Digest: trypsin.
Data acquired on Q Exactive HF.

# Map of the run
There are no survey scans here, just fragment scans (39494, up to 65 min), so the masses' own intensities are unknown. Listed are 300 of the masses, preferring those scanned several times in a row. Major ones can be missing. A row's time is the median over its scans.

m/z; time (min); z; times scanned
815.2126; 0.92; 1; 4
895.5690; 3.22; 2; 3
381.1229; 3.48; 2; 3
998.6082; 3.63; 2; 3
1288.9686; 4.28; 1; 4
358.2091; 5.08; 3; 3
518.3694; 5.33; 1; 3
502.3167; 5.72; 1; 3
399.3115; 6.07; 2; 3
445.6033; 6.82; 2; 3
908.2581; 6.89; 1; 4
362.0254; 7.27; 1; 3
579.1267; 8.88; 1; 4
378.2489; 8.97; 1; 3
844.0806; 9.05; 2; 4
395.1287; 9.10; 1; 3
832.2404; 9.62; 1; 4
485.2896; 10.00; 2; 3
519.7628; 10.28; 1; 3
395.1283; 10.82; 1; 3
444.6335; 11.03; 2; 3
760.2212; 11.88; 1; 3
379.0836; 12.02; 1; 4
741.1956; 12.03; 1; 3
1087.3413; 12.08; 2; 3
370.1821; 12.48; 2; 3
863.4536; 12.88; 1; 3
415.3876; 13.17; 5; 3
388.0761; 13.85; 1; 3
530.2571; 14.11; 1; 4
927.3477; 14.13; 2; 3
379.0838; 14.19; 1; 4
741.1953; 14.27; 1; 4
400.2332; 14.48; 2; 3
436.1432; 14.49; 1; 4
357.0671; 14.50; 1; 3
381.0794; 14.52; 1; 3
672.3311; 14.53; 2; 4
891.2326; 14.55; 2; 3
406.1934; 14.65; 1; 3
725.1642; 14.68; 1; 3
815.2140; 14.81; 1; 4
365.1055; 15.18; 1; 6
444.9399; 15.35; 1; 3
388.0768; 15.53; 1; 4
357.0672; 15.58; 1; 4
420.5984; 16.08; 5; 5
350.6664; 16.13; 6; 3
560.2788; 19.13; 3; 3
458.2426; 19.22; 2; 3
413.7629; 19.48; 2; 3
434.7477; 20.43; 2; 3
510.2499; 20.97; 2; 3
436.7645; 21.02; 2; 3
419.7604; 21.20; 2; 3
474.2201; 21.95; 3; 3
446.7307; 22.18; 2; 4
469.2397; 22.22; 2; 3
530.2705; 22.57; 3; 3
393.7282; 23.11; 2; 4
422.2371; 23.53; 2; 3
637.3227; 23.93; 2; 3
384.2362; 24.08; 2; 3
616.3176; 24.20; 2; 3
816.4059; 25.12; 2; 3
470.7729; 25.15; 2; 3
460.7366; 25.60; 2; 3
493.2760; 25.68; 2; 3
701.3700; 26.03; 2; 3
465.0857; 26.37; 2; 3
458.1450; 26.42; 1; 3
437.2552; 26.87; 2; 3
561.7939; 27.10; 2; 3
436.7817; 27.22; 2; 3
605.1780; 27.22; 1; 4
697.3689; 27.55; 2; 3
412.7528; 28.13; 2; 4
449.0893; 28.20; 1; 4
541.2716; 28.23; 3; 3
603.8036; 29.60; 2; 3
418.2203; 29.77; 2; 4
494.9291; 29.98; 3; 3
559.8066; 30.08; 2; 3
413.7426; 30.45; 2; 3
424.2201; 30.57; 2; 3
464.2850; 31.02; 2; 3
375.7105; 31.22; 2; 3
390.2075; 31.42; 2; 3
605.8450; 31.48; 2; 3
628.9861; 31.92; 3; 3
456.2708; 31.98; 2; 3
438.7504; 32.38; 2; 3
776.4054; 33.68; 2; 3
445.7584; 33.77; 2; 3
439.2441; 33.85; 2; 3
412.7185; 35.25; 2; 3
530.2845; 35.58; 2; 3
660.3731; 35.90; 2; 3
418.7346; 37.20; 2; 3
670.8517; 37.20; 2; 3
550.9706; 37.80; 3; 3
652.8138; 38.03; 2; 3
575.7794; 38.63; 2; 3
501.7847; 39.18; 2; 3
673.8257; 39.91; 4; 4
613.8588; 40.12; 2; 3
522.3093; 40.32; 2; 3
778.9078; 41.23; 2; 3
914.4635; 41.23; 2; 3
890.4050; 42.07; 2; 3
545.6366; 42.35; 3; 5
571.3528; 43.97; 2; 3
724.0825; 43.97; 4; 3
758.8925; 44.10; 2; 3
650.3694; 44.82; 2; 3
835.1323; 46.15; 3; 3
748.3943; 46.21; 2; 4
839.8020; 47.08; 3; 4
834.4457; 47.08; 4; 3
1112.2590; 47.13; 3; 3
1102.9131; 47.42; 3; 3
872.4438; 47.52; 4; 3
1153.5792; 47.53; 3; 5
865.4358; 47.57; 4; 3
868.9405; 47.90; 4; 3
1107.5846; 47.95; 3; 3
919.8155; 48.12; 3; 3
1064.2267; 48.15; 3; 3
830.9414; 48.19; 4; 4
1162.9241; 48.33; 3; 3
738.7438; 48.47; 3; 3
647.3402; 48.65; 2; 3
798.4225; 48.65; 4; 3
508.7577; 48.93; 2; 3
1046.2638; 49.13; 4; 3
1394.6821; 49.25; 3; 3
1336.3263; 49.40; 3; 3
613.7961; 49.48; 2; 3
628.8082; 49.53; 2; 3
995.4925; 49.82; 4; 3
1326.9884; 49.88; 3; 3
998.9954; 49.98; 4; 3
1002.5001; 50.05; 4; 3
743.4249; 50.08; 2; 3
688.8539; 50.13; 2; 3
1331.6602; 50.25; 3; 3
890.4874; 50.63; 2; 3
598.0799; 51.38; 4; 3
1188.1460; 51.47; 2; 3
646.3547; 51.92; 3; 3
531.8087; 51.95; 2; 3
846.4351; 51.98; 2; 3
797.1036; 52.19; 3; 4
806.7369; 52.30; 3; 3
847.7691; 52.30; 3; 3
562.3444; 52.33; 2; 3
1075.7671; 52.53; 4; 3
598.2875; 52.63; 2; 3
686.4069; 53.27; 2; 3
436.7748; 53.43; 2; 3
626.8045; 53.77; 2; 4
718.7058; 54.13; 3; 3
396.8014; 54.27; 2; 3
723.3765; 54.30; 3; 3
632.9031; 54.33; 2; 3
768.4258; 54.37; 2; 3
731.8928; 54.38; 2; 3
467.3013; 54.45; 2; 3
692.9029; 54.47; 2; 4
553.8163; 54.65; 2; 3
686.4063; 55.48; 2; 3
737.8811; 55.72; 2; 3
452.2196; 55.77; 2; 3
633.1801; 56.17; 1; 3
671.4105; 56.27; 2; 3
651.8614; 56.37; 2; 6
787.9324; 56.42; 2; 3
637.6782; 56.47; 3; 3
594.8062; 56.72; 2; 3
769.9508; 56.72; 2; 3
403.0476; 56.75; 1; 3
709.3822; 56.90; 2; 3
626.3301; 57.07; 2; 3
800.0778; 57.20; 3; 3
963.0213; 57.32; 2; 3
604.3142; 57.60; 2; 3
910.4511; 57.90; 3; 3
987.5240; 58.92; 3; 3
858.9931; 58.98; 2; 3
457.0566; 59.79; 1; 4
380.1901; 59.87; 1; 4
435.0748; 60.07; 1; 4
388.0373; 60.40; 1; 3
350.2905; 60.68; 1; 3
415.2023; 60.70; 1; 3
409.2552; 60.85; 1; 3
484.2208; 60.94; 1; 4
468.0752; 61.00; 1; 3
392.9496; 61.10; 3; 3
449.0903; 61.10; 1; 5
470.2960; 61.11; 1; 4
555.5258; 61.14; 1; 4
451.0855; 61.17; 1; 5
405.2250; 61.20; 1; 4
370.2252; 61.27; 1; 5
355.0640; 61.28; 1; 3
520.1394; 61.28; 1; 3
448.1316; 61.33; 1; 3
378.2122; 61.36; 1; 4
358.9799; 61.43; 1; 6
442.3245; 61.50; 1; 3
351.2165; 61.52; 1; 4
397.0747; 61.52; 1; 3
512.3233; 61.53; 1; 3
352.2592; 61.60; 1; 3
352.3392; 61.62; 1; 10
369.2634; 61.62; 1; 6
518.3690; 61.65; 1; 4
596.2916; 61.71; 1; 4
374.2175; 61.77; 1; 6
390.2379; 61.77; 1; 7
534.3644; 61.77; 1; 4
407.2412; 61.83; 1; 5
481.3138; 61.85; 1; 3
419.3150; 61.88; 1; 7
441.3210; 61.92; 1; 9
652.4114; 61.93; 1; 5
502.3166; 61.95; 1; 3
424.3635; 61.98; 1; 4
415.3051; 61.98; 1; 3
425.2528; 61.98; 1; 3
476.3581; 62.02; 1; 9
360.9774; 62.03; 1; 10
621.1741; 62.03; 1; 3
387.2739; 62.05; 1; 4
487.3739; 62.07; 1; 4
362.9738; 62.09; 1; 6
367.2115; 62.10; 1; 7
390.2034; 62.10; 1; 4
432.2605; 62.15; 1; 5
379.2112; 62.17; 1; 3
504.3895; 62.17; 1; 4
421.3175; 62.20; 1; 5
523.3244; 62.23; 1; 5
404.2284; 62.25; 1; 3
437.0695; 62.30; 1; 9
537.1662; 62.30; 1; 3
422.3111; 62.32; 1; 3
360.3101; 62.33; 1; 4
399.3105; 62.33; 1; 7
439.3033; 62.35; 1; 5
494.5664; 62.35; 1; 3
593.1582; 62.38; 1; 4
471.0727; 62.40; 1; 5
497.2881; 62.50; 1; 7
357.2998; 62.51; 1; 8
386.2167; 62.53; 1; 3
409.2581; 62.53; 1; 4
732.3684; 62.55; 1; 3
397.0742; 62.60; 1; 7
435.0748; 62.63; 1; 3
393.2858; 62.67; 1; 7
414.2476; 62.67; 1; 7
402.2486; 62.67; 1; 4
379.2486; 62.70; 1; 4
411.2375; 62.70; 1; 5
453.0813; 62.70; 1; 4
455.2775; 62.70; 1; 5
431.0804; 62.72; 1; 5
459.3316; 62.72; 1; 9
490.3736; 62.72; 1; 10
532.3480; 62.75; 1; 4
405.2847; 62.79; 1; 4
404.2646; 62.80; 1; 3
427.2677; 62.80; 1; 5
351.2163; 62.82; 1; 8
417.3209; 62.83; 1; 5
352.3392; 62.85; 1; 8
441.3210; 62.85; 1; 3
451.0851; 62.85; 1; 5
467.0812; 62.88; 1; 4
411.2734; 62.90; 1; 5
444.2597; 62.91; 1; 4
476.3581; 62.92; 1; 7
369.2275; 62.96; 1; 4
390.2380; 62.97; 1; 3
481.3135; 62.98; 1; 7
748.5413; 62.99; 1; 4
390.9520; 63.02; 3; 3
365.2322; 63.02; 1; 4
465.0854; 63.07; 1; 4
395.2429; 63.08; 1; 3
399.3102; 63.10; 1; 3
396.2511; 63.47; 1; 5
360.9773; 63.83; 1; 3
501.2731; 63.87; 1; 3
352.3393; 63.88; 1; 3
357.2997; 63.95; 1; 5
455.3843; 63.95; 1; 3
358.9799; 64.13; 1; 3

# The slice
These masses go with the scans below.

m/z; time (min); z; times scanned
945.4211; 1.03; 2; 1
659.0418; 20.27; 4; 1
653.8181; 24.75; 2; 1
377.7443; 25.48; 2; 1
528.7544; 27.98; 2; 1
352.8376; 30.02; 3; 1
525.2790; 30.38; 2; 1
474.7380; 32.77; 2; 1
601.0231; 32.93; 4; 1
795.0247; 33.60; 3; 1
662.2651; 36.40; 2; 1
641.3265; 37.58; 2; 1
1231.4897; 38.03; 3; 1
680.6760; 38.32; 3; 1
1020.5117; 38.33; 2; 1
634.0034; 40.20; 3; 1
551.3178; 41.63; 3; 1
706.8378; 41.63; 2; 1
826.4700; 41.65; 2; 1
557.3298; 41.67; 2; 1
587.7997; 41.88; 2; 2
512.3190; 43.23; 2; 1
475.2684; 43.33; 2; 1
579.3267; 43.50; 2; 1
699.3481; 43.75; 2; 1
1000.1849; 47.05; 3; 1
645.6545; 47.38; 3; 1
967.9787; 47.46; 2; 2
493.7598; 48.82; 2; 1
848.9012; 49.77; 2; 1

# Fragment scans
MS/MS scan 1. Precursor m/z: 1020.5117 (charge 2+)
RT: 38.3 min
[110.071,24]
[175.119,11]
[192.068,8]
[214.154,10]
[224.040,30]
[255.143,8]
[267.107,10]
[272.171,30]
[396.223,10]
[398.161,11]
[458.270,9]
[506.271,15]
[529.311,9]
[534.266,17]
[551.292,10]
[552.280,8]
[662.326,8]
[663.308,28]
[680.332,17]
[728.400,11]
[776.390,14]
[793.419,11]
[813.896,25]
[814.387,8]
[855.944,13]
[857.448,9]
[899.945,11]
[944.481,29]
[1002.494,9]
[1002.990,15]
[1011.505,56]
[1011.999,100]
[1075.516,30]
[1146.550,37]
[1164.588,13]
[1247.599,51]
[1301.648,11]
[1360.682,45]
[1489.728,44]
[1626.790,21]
Call: QITAHELTAMSEQAASVPR [firm, 99%]
Peak assignments: imm H 110.071, y1 175.119, a2 214.154, y2-NH3 255.143, int(HE) 267.107, y2 272.171, b4-H2O 396.223, y4 458.270, y5 529.311, b5-NH3 534.266, b5 551.292, b6-H2O 662.326, b6-NH3 663.308, b6 680.332, y7 728.400, b7-NH3 776.390, b7 793.419, y15++ 813.896, y8 857.448, y17++ 899.945, y9 944.481, prec-H2O++ 1011.505, prec-NH3++ 1011.999, y10 1075.516, y11 1146.550, y12 1247.599, y13 1360.682, y14 1489.728, y15 1626.790

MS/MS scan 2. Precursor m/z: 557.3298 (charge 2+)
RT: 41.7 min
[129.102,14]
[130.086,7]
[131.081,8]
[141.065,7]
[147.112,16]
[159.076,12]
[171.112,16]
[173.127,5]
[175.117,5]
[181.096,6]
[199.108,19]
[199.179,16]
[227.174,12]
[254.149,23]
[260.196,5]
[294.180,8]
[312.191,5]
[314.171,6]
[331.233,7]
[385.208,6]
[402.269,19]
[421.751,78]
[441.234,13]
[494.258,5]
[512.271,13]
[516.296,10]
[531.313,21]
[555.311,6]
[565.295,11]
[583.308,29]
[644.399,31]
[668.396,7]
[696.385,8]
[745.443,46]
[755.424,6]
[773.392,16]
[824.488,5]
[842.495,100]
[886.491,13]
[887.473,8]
Call: ASLPTIEAALK [firm, 99%]
Peak assignments: y1-H2O 129.102, y1-NH3 130.086, a2 131.081, b2-H2O 141.065, y1 147.112, b2 159.076, int(PT-CO) 171.112, int(PT-H2O) 181.096, int(PT) 199.108, b3-H2O 254.149, y2 260.196, int(LPT-H2O) 294.180, int(LPT) 312.191, int(IEA) 314.171, y3 331.233, int(IEAA) 385.208, y4 402.269, y8++ 421.751, int(PTIE) 441.234, int(PTIEA) 512.271, y5 531.313, int(PTIEAA) 583.308, y6 644.399, y7 745.443, y8-H2O 824.488, y8 842.495

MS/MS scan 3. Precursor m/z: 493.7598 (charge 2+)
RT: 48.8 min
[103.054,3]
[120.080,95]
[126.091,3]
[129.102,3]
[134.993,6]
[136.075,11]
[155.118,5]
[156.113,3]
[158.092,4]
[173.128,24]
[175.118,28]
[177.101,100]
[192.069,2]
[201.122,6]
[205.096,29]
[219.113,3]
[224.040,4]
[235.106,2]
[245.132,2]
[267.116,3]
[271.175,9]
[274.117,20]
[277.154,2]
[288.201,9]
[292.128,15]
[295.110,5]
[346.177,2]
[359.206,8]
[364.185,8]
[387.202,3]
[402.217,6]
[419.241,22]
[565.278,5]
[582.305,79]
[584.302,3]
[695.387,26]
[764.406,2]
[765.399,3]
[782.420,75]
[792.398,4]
Call: GFSLYMLR [firm, 99%]
Peak assignments: imm F 120.080, imm Y 136.075, y1-NH3 158.092, int(SL-CO) 173.128, y1 175.118, a2 177.101, int(SL) 201.122, b2 205.096, int(FS) 235.106, int(ML) 245.132, int(YM-CO) 267.116, y2-NH3 271.175, b3-H2O 274.117, int(LY) 277.154, y2 288.201, b3 292.128, int(YM) 295.110, int(SLY-H2O) 346.177, int(SLY) 364.185, b4-H2O 387.202, y3-NH3 402.217, y3 419.241, y4-NH3 565.278, y4 582.305, y5 695.387, y6-H2O 764.406, y6-NH3 765.399, y6 782.420

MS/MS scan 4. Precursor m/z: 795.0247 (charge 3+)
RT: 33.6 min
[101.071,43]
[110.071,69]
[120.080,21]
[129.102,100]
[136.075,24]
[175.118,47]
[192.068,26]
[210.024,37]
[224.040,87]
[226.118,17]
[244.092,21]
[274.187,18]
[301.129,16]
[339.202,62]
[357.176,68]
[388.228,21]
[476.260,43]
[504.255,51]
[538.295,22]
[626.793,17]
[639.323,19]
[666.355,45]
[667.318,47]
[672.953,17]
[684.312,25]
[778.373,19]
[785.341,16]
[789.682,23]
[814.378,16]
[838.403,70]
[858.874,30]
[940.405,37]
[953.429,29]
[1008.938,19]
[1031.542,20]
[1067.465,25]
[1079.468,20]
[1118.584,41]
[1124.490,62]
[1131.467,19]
Call: VD(-18.01)GLHYFSDDKGNDGDQTYVR [good, 85%]
Peak assignments: imm Q 101.071, imm H 110.071, imm F 120.080, imm Y 136.075, y1 175.118, a3 226.118, int(DQ) 244.092, y2 274.187, int(HY) 301.129, a5 476.260, b5 504.255, y4 538.295, y11++ 626.793, a6 639.323, y5 666.355, b6 667.318, y12++ 684.312, y14++ 785.341, b7 814.378, y7 838.403, y15++ 858.874, y16++ 940.405, y8 953.429, y17++ 1008.938, y9 1067.465, y10 1124.490, b10 1131.467

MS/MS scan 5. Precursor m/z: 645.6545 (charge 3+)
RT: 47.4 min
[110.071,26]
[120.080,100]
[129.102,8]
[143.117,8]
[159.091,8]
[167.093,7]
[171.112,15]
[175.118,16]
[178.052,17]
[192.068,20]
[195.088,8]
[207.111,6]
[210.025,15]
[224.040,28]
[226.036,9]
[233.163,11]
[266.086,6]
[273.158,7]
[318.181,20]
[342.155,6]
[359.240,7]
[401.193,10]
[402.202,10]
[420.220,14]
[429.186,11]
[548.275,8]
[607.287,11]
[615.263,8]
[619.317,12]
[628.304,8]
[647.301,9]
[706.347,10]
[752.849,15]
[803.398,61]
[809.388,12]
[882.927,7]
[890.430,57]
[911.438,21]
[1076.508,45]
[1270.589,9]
Call: IGFLSFGHWSPSAQSGTR [firm, 99%]
Peak assignments: imm H 110.071, imm F 120.080, a2 143.117, imm W 159.091, int(GH-CO) 167.093, b2 171.112, y1 175.118, int(GH) 195.088, b3 318.181, int(FGH) 342.155, y8++ 402.202, y4 420.220, int(SFGH) 429.186, y5 548.275, y11++ 607.287, y6 619.317, y7 706.347, y14++ 752.849, y8 803.398, y15++ 809.388, y16++ 882.927, y9 890.430, y17++ 911.438, y10 1076.508, y12 1270.589

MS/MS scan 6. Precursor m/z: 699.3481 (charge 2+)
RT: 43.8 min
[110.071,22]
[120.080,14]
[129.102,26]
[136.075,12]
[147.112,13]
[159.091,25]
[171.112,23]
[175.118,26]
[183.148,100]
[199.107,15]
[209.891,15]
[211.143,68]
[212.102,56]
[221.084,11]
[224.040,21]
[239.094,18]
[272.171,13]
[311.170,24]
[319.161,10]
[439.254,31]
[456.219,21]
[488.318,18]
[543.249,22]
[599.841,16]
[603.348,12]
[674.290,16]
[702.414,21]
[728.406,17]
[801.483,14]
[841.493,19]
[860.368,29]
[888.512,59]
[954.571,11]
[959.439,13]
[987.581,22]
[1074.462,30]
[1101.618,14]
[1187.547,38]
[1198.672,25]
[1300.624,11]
Call: PLLDVWMSHGDK [firm, 99%]
Peak assignments: imm H 110.071, y1-H2O 129.102, y1 147.112, imm W 159.091, a2 183.148, b2 211.143, y3 319.161, b4 439.254, y4 456.219, y5 543.249, y6 674.290, y7 860.368, y8 959.439, y9 1074.462, y10 1187.547, y11 1300.624

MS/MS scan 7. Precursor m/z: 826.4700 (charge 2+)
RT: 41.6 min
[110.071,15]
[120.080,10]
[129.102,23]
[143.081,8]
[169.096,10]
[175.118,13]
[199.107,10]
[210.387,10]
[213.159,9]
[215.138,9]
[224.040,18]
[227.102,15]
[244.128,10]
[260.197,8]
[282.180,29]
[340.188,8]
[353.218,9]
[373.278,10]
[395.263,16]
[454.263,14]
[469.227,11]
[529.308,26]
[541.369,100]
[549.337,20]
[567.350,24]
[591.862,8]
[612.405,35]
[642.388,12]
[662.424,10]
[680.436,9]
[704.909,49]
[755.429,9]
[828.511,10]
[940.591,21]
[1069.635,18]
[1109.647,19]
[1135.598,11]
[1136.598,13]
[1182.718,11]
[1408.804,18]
Call: AATPELELGKLPLGSR [firm, 99%]
Peak assignments: b2 143.081, y1 175.118, b3 244.128, int(PEL) 340.188, int(PELE) 469.227, y5 529.308, y11++ 591.862, y6 642.388, y13++ 704.909, y14++ 755.429, y9 940.591, y10 1069.635, y11 1182.718, y13 1408.804

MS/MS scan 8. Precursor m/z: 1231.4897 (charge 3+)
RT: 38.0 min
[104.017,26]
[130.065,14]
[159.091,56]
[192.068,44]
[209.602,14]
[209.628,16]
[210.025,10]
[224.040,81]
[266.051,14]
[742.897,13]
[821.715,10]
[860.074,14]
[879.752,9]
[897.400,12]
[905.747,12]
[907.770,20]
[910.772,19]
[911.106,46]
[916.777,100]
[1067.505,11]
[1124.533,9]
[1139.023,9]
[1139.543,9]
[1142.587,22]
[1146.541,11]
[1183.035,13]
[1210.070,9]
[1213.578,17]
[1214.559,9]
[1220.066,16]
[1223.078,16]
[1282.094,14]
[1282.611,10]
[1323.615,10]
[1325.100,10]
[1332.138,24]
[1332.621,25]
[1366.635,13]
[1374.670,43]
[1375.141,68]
Call: unknown

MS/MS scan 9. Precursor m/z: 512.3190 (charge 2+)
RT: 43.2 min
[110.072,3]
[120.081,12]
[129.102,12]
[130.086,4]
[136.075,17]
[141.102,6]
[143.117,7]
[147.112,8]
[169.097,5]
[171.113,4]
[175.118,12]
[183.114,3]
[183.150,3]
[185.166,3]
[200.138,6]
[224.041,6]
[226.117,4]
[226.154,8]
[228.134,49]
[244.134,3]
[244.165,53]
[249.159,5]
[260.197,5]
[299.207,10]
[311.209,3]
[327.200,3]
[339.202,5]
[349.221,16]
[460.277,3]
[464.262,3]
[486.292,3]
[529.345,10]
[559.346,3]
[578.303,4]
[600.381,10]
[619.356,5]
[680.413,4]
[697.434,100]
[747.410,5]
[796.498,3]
Call: GGLVPAGLLAR [good, 85%]; else GGLVPAGILAR [speculative, 15%]
Peak assignments (best match): int(PA-CO) 141.102, int(GL-CO) 143.117, int(PA) 169.097, int(GL) 171.113, y1 175.118, a3 200.138, int(PAG) 226.117, b3 228.134, a4 299.207, b4 327.200, int(PAGL) 339.202, y7++ 349.221, y5 529.345, y6 600.381, y7-NH3 680.413, y7 697.434, y8 796.498

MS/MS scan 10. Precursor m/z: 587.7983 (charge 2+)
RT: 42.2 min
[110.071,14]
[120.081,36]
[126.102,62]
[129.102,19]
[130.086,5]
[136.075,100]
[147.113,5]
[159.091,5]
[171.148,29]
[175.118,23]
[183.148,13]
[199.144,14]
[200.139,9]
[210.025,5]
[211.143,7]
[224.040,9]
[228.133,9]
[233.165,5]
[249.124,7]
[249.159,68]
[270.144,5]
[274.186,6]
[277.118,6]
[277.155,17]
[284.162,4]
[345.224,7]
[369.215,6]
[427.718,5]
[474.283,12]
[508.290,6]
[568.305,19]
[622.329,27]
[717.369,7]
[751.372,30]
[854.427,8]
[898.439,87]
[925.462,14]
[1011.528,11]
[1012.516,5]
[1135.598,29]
Call: YLFENYAVR [firm, 99%]
Peak assignments: imm F 120.081, imm Y 136.075, y1 175.118, int(FE-CO) 249.124, a2 249.159, y2 274.186, int(FE) 277.118, b2 277.155, y3 345.224, y4 508.290, y5 622.329, y6 751.372, y7 898.439, y8 1011.528

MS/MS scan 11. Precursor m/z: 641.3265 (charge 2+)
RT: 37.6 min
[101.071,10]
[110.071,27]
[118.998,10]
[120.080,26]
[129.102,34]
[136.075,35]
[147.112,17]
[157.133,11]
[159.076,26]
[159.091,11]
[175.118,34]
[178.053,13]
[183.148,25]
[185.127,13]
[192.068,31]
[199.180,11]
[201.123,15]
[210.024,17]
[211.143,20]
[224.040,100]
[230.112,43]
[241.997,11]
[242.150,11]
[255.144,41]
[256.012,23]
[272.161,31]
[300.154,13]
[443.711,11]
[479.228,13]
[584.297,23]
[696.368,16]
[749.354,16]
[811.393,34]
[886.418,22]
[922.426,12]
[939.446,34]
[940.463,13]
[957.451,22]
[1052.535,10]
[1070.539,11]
Call: TGALQDSSLFSR [firm, 99%]
Peak assignments: imm Q 101.071, imm F 120.080, b2 159.076, y1 175.118, b3 230.112, int(GAL) 242.150, y6 696.368, y7 811.393, y8-NH3 922.426, y8 939.446, y9 1052.535

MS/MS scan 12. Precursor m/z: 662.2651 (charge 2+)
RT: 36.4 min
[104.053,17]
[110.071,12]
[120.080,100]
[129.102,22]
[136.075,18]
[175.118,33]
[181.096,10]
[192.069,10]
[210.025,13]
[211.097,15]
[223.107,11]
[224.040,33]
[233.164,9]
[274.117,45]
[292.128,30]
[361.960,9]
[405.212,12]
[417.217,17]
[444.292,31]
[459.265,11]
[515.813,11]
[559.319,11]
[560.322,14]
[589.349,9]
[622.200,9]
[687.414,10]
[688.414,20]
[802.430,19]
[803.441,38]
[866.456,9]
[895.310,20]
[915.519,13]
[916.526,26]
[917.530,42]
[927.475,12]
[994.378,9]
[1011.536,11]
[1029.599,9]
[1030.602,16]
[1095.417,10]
Call: no reliable match

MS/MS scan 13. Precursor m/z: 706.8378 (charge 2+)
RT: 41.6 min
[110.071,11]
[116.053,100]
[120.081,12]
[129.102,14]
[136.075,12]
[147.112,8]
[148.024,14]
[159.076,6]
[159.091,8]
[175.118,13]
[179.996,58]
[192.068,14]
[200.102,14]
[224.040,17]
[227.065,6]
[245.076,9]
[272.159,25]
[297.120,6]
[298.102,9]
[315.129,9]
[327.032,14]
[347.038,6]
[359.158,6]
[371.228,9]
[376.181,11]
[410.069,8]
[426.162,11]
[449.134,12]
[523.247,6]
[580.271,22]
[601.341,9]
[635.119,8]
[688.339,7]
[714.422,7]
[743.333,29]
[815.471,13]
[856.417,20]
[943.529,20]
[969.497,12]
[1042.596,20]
Call: EDAQLLYGFNDK [firm, 99%]
Peak assignments: imm F 120.081, y1-H2O 129.102, imm Y 136.075, y1 147.112, b2-H2O 227.065, b2 245.076, b3-H2O 298.102, int(DAQ) 315.129, y3-NH3 359.158, y3 376.181, b4-H2O 426.162, y4 523.247, y5 580.271, y6 743.333, y7 856.417, y8 969.497

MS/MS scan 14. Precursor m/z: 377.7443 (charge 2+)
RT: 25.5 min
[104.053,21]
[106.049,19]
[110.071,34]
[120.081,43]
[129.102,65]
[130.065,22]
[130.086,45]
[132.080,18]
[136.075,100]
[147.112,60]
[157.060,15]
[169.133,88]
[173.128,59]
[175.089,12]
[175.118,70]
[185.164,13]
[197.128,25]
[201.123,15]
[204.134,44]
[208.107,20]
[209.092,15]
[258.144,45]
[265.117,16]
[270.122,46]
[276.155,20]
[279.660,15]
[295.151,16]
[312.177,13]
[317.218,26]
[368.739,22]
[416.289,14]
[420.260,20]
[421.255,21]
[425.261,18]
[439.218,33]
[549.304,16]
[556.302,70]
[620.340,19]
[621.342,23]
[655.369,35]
Call: QPLVLGK [tentative, 55%]; else QPIVLGK [speculative, 30%]
Peak assignments (best match): y1-H2O 129.102, y1-NH3 130.086, y1 147.112, y2 204.134, b2-H2O 208.107, b2-NH3 209.092, y3 317.218, prec-H2O++ 368.739, y4 416.289, b4-H2O 420.260

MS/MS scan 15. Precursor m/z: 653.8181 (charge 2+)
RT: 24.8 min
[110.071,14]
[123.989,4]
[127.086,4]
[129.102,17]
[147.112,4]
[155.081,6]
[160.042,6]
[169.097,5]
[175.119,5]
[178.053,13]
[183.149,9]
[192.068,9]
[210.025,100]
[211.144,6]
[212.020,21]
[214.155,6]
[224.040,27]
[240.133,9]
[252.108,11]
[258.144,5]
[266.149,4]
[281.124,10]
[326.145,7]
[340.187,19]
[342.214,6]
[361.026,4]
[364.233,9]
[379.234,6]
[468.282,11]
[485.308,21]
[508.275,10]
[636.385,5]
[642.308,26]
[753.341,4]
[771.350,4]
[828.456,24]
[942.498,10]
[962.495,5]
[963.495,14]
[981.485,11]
Call: GPGNPIEPPADDK [fair, 80%]; else GPGNPIEPPEGDK [speculative, 5%]
Peak assignments (best match): a2 127.086, y1-H2O 129.102, y1 147.112, b2 155.081, b4 326.145, y6 642.308, y7-H2O 753.341, y7 771.350, y9 981.485

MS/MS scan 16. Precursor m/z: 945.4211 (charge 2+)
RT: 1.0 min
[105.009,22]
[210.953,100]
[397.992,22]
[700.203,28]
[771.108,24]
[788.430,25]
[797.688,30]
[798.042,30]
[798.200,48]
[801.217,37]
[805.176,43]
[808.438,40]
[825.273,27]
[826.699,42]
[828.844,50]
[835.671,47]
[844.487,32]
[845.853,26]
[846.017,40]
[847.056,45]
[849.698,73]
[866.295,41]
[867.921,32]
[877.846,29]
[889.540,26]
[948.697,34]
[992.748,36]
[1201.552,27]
Call: not identified

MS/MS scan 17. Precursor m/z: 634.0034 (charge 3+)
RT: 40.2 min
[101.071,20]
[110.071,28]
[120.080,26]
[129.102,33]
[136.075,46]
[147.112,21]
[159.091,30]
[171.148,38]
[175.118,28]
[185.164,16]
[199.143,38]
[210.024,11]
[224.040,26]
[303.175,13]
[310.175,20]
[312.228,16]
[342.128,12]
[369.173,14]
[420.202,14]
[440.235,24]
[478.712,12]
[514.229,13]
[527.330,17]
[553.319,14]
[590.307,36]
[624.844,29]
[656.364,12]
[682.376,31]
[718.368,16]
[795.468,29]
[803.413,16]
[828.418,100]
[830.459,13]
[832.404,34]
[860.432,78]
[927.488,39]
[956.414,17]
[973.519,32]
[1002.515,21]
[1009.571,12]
Call: RVASLEGDVLGSYLHGAR [firm, 99%]
Peak assignments: imm H 110.071, b2-NH3++ 120.080, imm Y 136.075, y1 175.118, y3 303.175, y4 440.235, b5 527.330, y5 553.319, b6 656.364, y7 803.413, b8 828.418, y8 860.432, b9 927.488, y9 973.519

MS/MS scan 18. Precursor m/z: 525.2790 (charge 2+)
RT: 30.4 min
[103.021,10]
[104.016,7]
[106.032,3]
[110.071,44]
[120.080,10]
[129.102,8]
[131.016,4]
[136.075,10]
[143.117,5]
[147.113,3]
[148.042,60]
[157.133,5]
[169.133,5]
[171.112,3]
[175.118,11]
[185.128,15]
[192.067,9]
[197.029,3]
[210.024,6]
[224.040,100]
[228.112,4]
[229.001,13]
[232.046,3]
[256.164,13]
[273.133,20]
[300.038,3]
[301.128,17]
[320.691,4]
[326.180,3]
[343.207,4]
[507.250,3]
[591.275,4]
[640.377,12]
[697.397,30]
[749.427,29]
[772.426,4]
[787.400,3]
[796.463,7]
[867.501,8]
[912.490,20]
Call: HYGFVITGR [good, 90%]
Peak assignments: imm H 110.071, imm F 120.080, imm Y 136.075, y1 175.118, a2 273.133, b2 301.128, y7 749.427, y8 912.490

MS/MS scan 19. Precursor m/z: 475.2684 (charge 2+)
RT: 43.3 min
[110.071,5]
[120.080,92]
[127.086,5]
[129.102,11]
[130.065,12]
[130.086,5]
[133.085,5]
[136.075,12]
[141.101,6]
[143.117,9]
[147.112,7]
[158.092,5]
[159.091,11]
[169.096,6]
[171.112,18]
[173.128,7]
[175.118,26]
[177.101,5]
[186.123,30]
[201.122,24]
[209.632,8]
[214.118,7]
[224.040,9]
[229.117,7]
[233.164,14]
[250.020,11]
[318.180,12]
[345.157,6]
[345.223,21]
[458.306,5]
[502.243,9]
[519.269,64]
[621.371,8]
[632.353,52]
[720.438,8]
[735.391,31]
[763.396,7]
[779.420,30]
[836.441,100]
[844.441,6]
Call: IGFLC[+71.0371]GIR [good, 90%]
Peak assignments: imm F 120.080, a2 143.117, y1-NH3 158.092, b2 171.112, y1 175.118, b3 318.180, int(LC[+71.0371]G) 345.157, y3 345.223, y4-NH3 502.243, y4 519.269, y5 632.353, y6 779.420, y7 836.441

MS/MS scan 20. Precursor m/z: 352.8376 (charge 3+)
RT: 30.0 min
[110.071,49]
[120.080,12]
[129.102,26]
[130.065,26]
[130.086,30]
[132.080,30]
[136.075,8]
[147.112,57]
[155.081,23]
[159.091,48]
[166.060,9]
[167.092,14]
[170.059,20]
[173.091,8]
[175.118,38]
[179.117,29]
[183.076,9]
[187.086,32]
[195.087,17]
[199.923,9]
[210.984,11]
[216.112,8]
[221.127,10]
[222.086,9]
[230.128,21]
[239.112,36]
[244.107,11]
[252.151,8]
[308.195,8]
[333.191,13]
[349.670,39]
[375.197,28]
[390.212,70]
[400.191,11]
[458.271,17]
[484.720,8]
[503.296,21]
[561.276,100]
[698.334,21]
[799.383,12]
Call: AWTHWAER [firm, 98%]
Peak assignments: imm H 110.071, imm W 159.091, y1 175.118, a2 230.128, y5++ 349.670, y3 375.197, y6++ 400.191, y7-NH3++ 484.720, y4 561.276, y5 698.334, y6 799.383

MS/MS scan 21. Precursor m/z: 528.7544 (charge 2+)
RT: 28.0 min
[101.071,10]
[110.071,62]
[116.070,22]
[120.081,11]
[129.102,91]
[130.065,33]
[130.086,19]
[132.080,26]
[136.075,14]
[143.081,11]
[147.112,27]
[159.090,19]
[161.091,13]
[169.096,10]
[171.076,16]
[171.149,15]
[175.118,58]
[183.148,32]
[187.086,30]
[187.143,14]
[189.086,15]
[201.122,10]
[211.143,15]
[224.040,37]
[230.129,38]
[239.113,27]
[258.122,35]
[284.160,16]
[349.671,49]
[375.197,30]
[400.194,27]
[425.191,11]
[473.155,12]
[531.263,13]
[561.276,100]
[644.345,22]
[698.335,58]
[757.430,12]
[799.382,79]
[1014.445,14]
The same neutral mass as scan 20, in a different charge state, but 2 min earlier. The peaks in common include that scan's y1, y3, y4, y5, y5++, y6 and y6++.
Call: AWTHWAER [firm, 99%]
Peak assignments: imm H 110.071, imm W 159.090, y1 175.118, a2 230.129, int(TH) 239.113, b2 258.122, y5++ 349.671, y3 375.197, y6++ 400.194, int(WTH) 425.191, y4 561.276, y5 698.335, y6 799.382

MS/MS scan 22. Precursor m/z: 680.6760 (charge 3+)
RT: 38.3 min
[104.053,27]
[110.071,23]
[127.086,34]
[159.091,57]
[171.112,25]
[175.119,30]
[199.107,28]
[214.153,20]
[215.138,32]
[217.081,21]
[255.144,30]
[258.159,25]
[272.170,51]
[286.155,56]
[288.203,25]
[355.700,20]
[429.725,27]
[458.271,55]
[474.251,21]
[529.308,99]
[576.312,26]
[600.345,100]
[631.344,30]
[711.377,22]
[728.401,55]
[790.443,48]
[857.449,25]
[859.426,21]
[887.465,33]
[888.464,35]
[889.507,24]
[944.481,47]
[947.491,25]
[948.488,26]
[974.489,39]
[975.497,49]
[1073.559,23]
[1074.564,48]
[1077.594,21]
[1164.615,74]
Same neutral mass as scan 1, in a different charge state and at about the same time. Recurring here: that scan's y1, y2, y4, y5, y7, y8 and y9.
Call: QITAHELTAMSEQAASVPR [good, 90%]
Peak assignments: imm M 104.053, imm H 110.071, y1 175.119, a2 214.153, int(IT) 215.138, int(SE) 217.081, y2-NH3 255.144, y2 272.170, y7-H2O++ 355.700, y4 458.271, b9-H2O++ 474.251, y5 529.308, y6 600.345, y7-NH3 711.377, y7 728.401, y8 857.449, y9 944.481, b9-H2O 947.491, b9-H2O 13C 948.488

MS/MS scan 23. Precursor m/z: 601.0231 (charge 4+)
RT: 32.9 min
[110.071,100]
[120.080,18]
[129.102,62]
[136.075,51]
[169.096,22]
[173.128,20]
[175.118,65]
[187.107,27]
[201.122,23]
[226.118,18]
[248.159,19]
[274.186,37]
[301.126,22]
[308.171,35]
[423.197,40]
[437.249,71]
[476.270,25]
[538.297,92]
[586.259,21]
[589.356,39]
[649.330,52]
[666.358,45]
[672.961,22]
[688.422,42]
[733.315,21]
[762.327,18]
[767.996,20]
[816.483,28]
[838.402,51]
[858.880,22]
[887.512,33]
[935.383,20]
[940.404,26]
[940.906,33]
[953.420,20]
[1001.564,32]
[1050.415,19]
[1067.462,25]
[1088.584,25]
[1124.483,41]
Against scan 4, the neutral mass is about 18.01 Da heavier. Shared peaks include scan 4's y4, y5, y7, y8, y9, y10, y15++ and y16++.
Call: VDGLHYFSDDKGNDGDQTYVR [firm, 99%]
Peak assignments: imm H 110.071, imm F 120.080, imm Y 136.075, y1 175.118, a2 187.107, y2 274.186, int(HY) 301.126, int(GLH) 308.171, int(DGLH) 423.197, y3 437.249, y4 538.297, y5-NH3 649.330, y5 666.358, y17+++ 672.961, y13-NH3++ 733.315, y20+++ 767.996, y7 838.402, y15++ 858.880, y16++ 940.404, y16++ 13C 940.906, y8 953.420, y9 1067.462, y10 1124.483
Probably mixed in: LSNAQVIDITK (2+), giving b2 201.122, y2 248.159, y4 476.270, y5 589.356, y6 688.422, y7 816.483, y8 887.512, y9 1001.564, y10 1088.584

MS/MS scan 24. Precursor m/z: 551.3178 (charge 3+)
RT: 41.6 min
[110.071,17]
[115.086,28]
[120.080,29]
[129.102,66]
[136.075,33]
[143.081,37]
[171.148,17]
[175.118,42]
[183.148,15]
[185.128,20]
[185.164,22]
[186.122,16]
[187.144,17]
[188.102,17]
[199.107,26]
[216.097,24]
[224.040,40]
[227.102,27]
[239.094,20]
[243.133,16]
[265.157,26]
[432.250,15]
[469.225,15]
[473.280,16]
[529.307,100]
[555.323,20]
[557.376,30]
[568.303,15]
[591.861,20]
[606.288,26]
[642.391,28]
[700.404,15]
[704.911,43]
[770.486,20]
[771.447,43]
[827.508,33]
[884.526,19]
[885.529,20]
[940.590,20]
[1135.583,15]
Same neutral mass as scan 7, at another charge and at about the same time. Shared peaks include that scan's b2, y1, y5, y6, y9, y11++ and y13++.
Call: AATPELELGKLPLGSR [firm, 99%]
Peak assignments: a2 115.086, b2 143.081, y1 175.118, y5++ 265.157, y4 432.250, int(PELE) 469.225, y5 529.307, y11++ 591.861, y6 642.391, y13++ 704.911, y7 770.486, y8 827.508, y9 940.590

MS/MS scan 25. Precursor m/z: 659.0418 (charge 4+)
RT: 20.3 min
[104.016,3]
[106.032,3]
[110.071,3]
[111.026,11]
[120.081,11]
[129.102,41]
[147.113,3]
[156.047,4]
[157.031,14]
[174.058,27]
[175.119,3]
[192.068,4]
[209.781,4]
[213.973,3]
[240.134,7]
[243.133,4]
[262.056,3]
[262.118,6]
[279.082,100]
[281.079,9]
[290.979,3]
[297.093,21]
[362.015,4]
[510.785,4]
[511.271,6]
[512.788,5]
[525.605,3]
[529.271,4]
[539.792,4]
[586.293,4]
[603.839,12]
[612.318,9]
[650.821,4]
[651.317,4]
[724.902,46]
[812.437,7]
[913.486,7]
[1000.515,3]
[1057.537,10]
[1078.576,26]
Call: no confident match
Seems to contain ions of: FNGSTSLTQHAR (2+), giving y1 175.119, b2 262.118, y4 511.271, y5 612.318, y7 812.437, y8 913.486, y9 1000.515, y10 1057.537

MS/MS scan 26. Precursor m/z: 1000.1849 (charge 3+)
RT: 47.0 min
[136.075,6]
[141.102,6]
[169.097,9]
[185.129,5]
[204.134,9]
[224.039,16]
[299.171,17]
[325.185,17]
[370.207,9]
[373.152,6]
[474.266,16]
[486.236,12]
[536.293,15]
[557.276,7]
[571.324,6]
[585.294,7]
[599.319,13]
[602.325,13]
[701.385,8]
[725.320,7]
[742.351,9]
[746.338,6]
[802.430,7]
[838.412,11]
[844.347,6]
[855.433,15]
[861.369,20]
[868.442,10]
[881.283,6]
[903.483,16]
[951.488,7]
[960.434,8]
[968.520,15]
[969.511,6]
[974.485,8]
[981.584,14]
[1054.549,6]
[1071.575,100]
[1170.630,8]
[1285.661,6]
Call: ALNAPSGMILPVQSGNYDVPATTVQGNVGK [firm, 99%]
Peak assignments: imm Y 136.075, int(AP-CO) 141.102, int(AP) 169.097, b2 185.129, y2 204.134, b3 299.171, int(PVQ) 325.185, b4 370.207, int(PSGM) 373.152, y5 474.266, int(PSGMI) 486.236, y11++ 536.293, y6-NH3 585.294, int(PSGMIL) 599.319, y6 602.325, y7 701.385, b8-NH3 725.320, b8 742.351, y8 802.430, b9-NH3 838.412, b9 855.433, y9 903.483, b10-NH3 951.488, b10 968.520, y11-NH3 1054.549, y11 1071.575, y12 1170.630, y13 1285.661

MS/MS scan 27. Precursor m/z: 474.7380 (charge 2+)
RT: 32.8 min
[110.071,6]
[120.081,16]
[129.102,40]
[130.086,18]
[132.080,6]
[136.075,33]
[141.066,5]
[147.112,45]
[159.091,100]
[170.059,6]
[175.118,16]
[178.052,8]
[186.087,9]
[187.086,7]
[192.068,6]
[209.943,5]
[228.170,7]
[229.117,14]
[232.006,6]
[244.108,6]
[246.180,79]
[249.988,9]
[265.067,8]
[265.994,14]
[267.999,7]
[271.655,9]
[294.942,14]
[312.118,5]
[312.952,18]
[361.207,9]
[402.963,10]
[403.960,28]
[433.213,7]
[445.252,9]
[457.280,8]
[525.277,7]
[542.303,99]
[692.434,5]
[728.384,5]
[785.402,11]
Call: YGWPGNVR [firm, 99%]
Peak assignments: imm Y 136.075, imm W 159.091, y1 175.118, int(GW) 244.108, y5++ 271.655, y4 445.252, y5-NH3 525.277, y5 542.303, y6 728.384, y7 785.402

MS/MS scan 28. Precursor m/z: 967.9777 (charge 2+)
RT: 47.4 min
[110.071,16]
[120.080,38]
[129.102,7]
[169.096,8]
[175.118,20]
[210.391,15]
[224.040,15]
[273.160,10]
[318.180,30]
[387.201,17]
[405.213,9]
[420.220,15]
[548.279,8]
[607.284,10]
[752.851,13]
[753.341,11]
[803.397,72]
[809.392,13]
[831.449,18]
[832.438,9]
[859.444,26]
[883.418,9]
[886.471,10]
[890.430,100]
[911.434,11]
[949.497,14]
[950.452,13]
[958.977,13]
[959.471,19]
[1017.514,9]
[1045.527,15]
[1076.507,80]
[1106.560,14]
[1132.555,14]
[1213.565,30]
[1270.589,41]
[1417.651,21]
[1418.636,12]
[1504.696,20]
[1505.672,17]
The same neutral mass as scan 5, at another charge and at about the same time. Shared peaks include scan 5's y8, y9, y10, y11++, y12, y14++, y15++ and y17++.
Call: IGFLSFGHWSPSAQSGTR [firm, 99%]
Peak assignments: imm H 110.071, imm F 120.080, y1 175.118, b3 318.180, int(GFLS) 405.213, y4 420.220, y5 548.279, y11++ 607.284, y14++ 752.851, y8 803.397, y15++ 809.392, a8 831.449, b8 859.444, y9 890.430, y17++ 911.434, prec-H2O++ 958.977, prec-NH3++ 959.471, b9 1045.527, y10 1076.507, b10 1132.555, y11 1213.565, y12 1270.589, y13 1417.651, y14 1504.696

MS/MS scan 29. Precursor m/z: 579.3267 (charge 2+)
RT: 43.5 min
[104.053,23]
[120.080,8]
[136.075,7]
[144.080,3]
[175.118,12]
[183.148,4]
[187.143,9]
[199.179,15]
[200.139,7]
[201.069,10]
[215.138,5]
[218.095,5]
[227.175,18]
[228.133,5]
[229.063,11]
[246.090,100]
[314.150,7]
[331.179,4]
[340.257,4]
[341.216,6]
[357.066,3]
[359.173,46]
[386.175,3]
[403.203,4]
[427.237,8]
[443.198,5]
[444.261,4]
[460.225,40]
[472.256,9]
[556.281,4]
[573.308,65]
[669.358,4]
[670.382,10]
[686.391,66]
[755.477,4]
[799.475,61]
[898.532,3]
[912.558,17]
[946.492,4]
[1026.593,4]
Call: MNILIIGNGGR [firm, 99%]
Peak assignments: imm M 104.053, y1 175.118, int(IL-CO) 199.179, int(NI-CO) 200.139, a2 218.095, int(IL) 227.175, int(NI) 228.133, b2-NH3 229.063, b2 246.090, a3 331.179, int(ILI) 340.257, int(NIL) 341.216, b3 359.173, y4-NH3 386.175, y4 403.203, y5-NH3 443.198, a4 444.261, y5 460.225, b4 472.256, y6-NH3 556.281, y6 573.308, y7-NH3 669.358, y7 686.391, y8 799.475, y9 912.558, y10 1026.593

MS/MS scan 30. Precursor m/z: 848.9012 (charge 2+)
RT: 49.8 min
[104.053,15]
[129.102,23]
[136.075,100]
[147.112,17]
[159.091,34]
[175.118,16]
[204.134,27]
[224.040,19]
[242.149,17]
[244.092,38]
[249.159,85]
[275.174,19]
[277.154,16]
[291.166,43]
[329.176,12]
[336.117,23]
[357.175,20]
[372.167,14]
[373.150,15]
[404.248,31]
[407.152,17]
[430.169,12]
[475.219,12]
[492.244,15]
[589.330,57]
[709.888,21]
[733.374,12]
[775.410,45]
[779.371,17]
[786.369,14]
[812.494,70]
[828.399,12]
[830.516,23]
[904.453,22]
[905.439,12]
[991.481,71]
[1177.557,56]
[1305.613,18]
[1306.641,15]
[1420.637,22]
Call: LYDGAWSEWGQLSGK [firm, 99%]
Peak assignments: y1-H2O 129.102, imm Y 136.075, y1 147.112, imm W 159.091, y2 204.134, int(QL) 242.149, int(DGA) 244.092, a2 249.159, b2 277.154, y3 291.166, int(YDG) 336.117, int(WGQ) 372.167, int(EWG) 373.150, y4 404.248, int(YDGA) 407.152, int(DGAW) 430.169, y6 589.330, y7 775.410, y8 904.453, y9 991.481, y10 1177.557, y12 1305.613, y13 1420.637

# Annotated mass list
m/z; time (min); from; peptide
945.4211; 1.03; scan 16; not assigned
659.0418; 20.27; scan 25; not assigned
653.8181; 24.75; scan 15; GPGNPIEPPADDK (uncertain)
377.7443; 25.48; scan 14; QPLVLGK (I or L uncertain)
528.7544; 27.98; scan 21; AWTHWAER
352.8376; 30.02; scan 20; AWTHWAER
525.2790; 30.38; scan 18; HYGFVITGR
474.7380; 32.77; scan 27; YGWPGNVR
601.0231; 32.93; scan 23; VDGLHYFSDDKGNDGDQTYVR
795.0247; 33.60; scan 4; VD(-18.01)GLHYFSDDKGNDGDQTYVR
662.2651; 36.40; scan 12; not assigned
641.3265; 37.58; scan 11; TGALQDSSLFSR
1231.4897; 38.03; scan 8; not assigned
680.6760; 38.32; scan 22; QITAHELTAMSEQAASVPR
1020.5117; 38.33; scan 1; QITAHELTAMSEQAASVPR
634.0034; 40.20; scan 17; RVASLEGDVLGSYLHGAR
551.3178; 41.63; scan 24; AATPELELGKLPLGSR
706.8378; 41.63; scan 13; EDAQLLYGFNDK
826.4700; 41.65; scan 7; AATPELELGKLPLGSR
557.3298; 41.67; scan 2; ASLPTIEAALK
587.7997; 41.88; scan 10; YLFENYAVR
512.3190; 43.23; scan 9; GGLVPAGLLAR
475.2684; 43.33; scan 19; IGFLC[+71.0371]GIR
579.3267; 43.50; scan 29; MNILIIGNGGR
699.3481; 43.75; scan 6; PLLDVWMSHGDK
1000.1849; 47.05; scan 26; ALNAPSGMILPVQSGNYDVPATTVQGNVGK
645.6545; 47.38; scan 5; IGFLSFGHWSPSAQSGTR
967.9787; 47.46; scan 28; IGFLSFGHWSPSAQSGTR
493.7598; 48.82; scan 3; GFSLYMLR
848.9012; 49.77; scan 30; LYDGAWSEWGQLSGK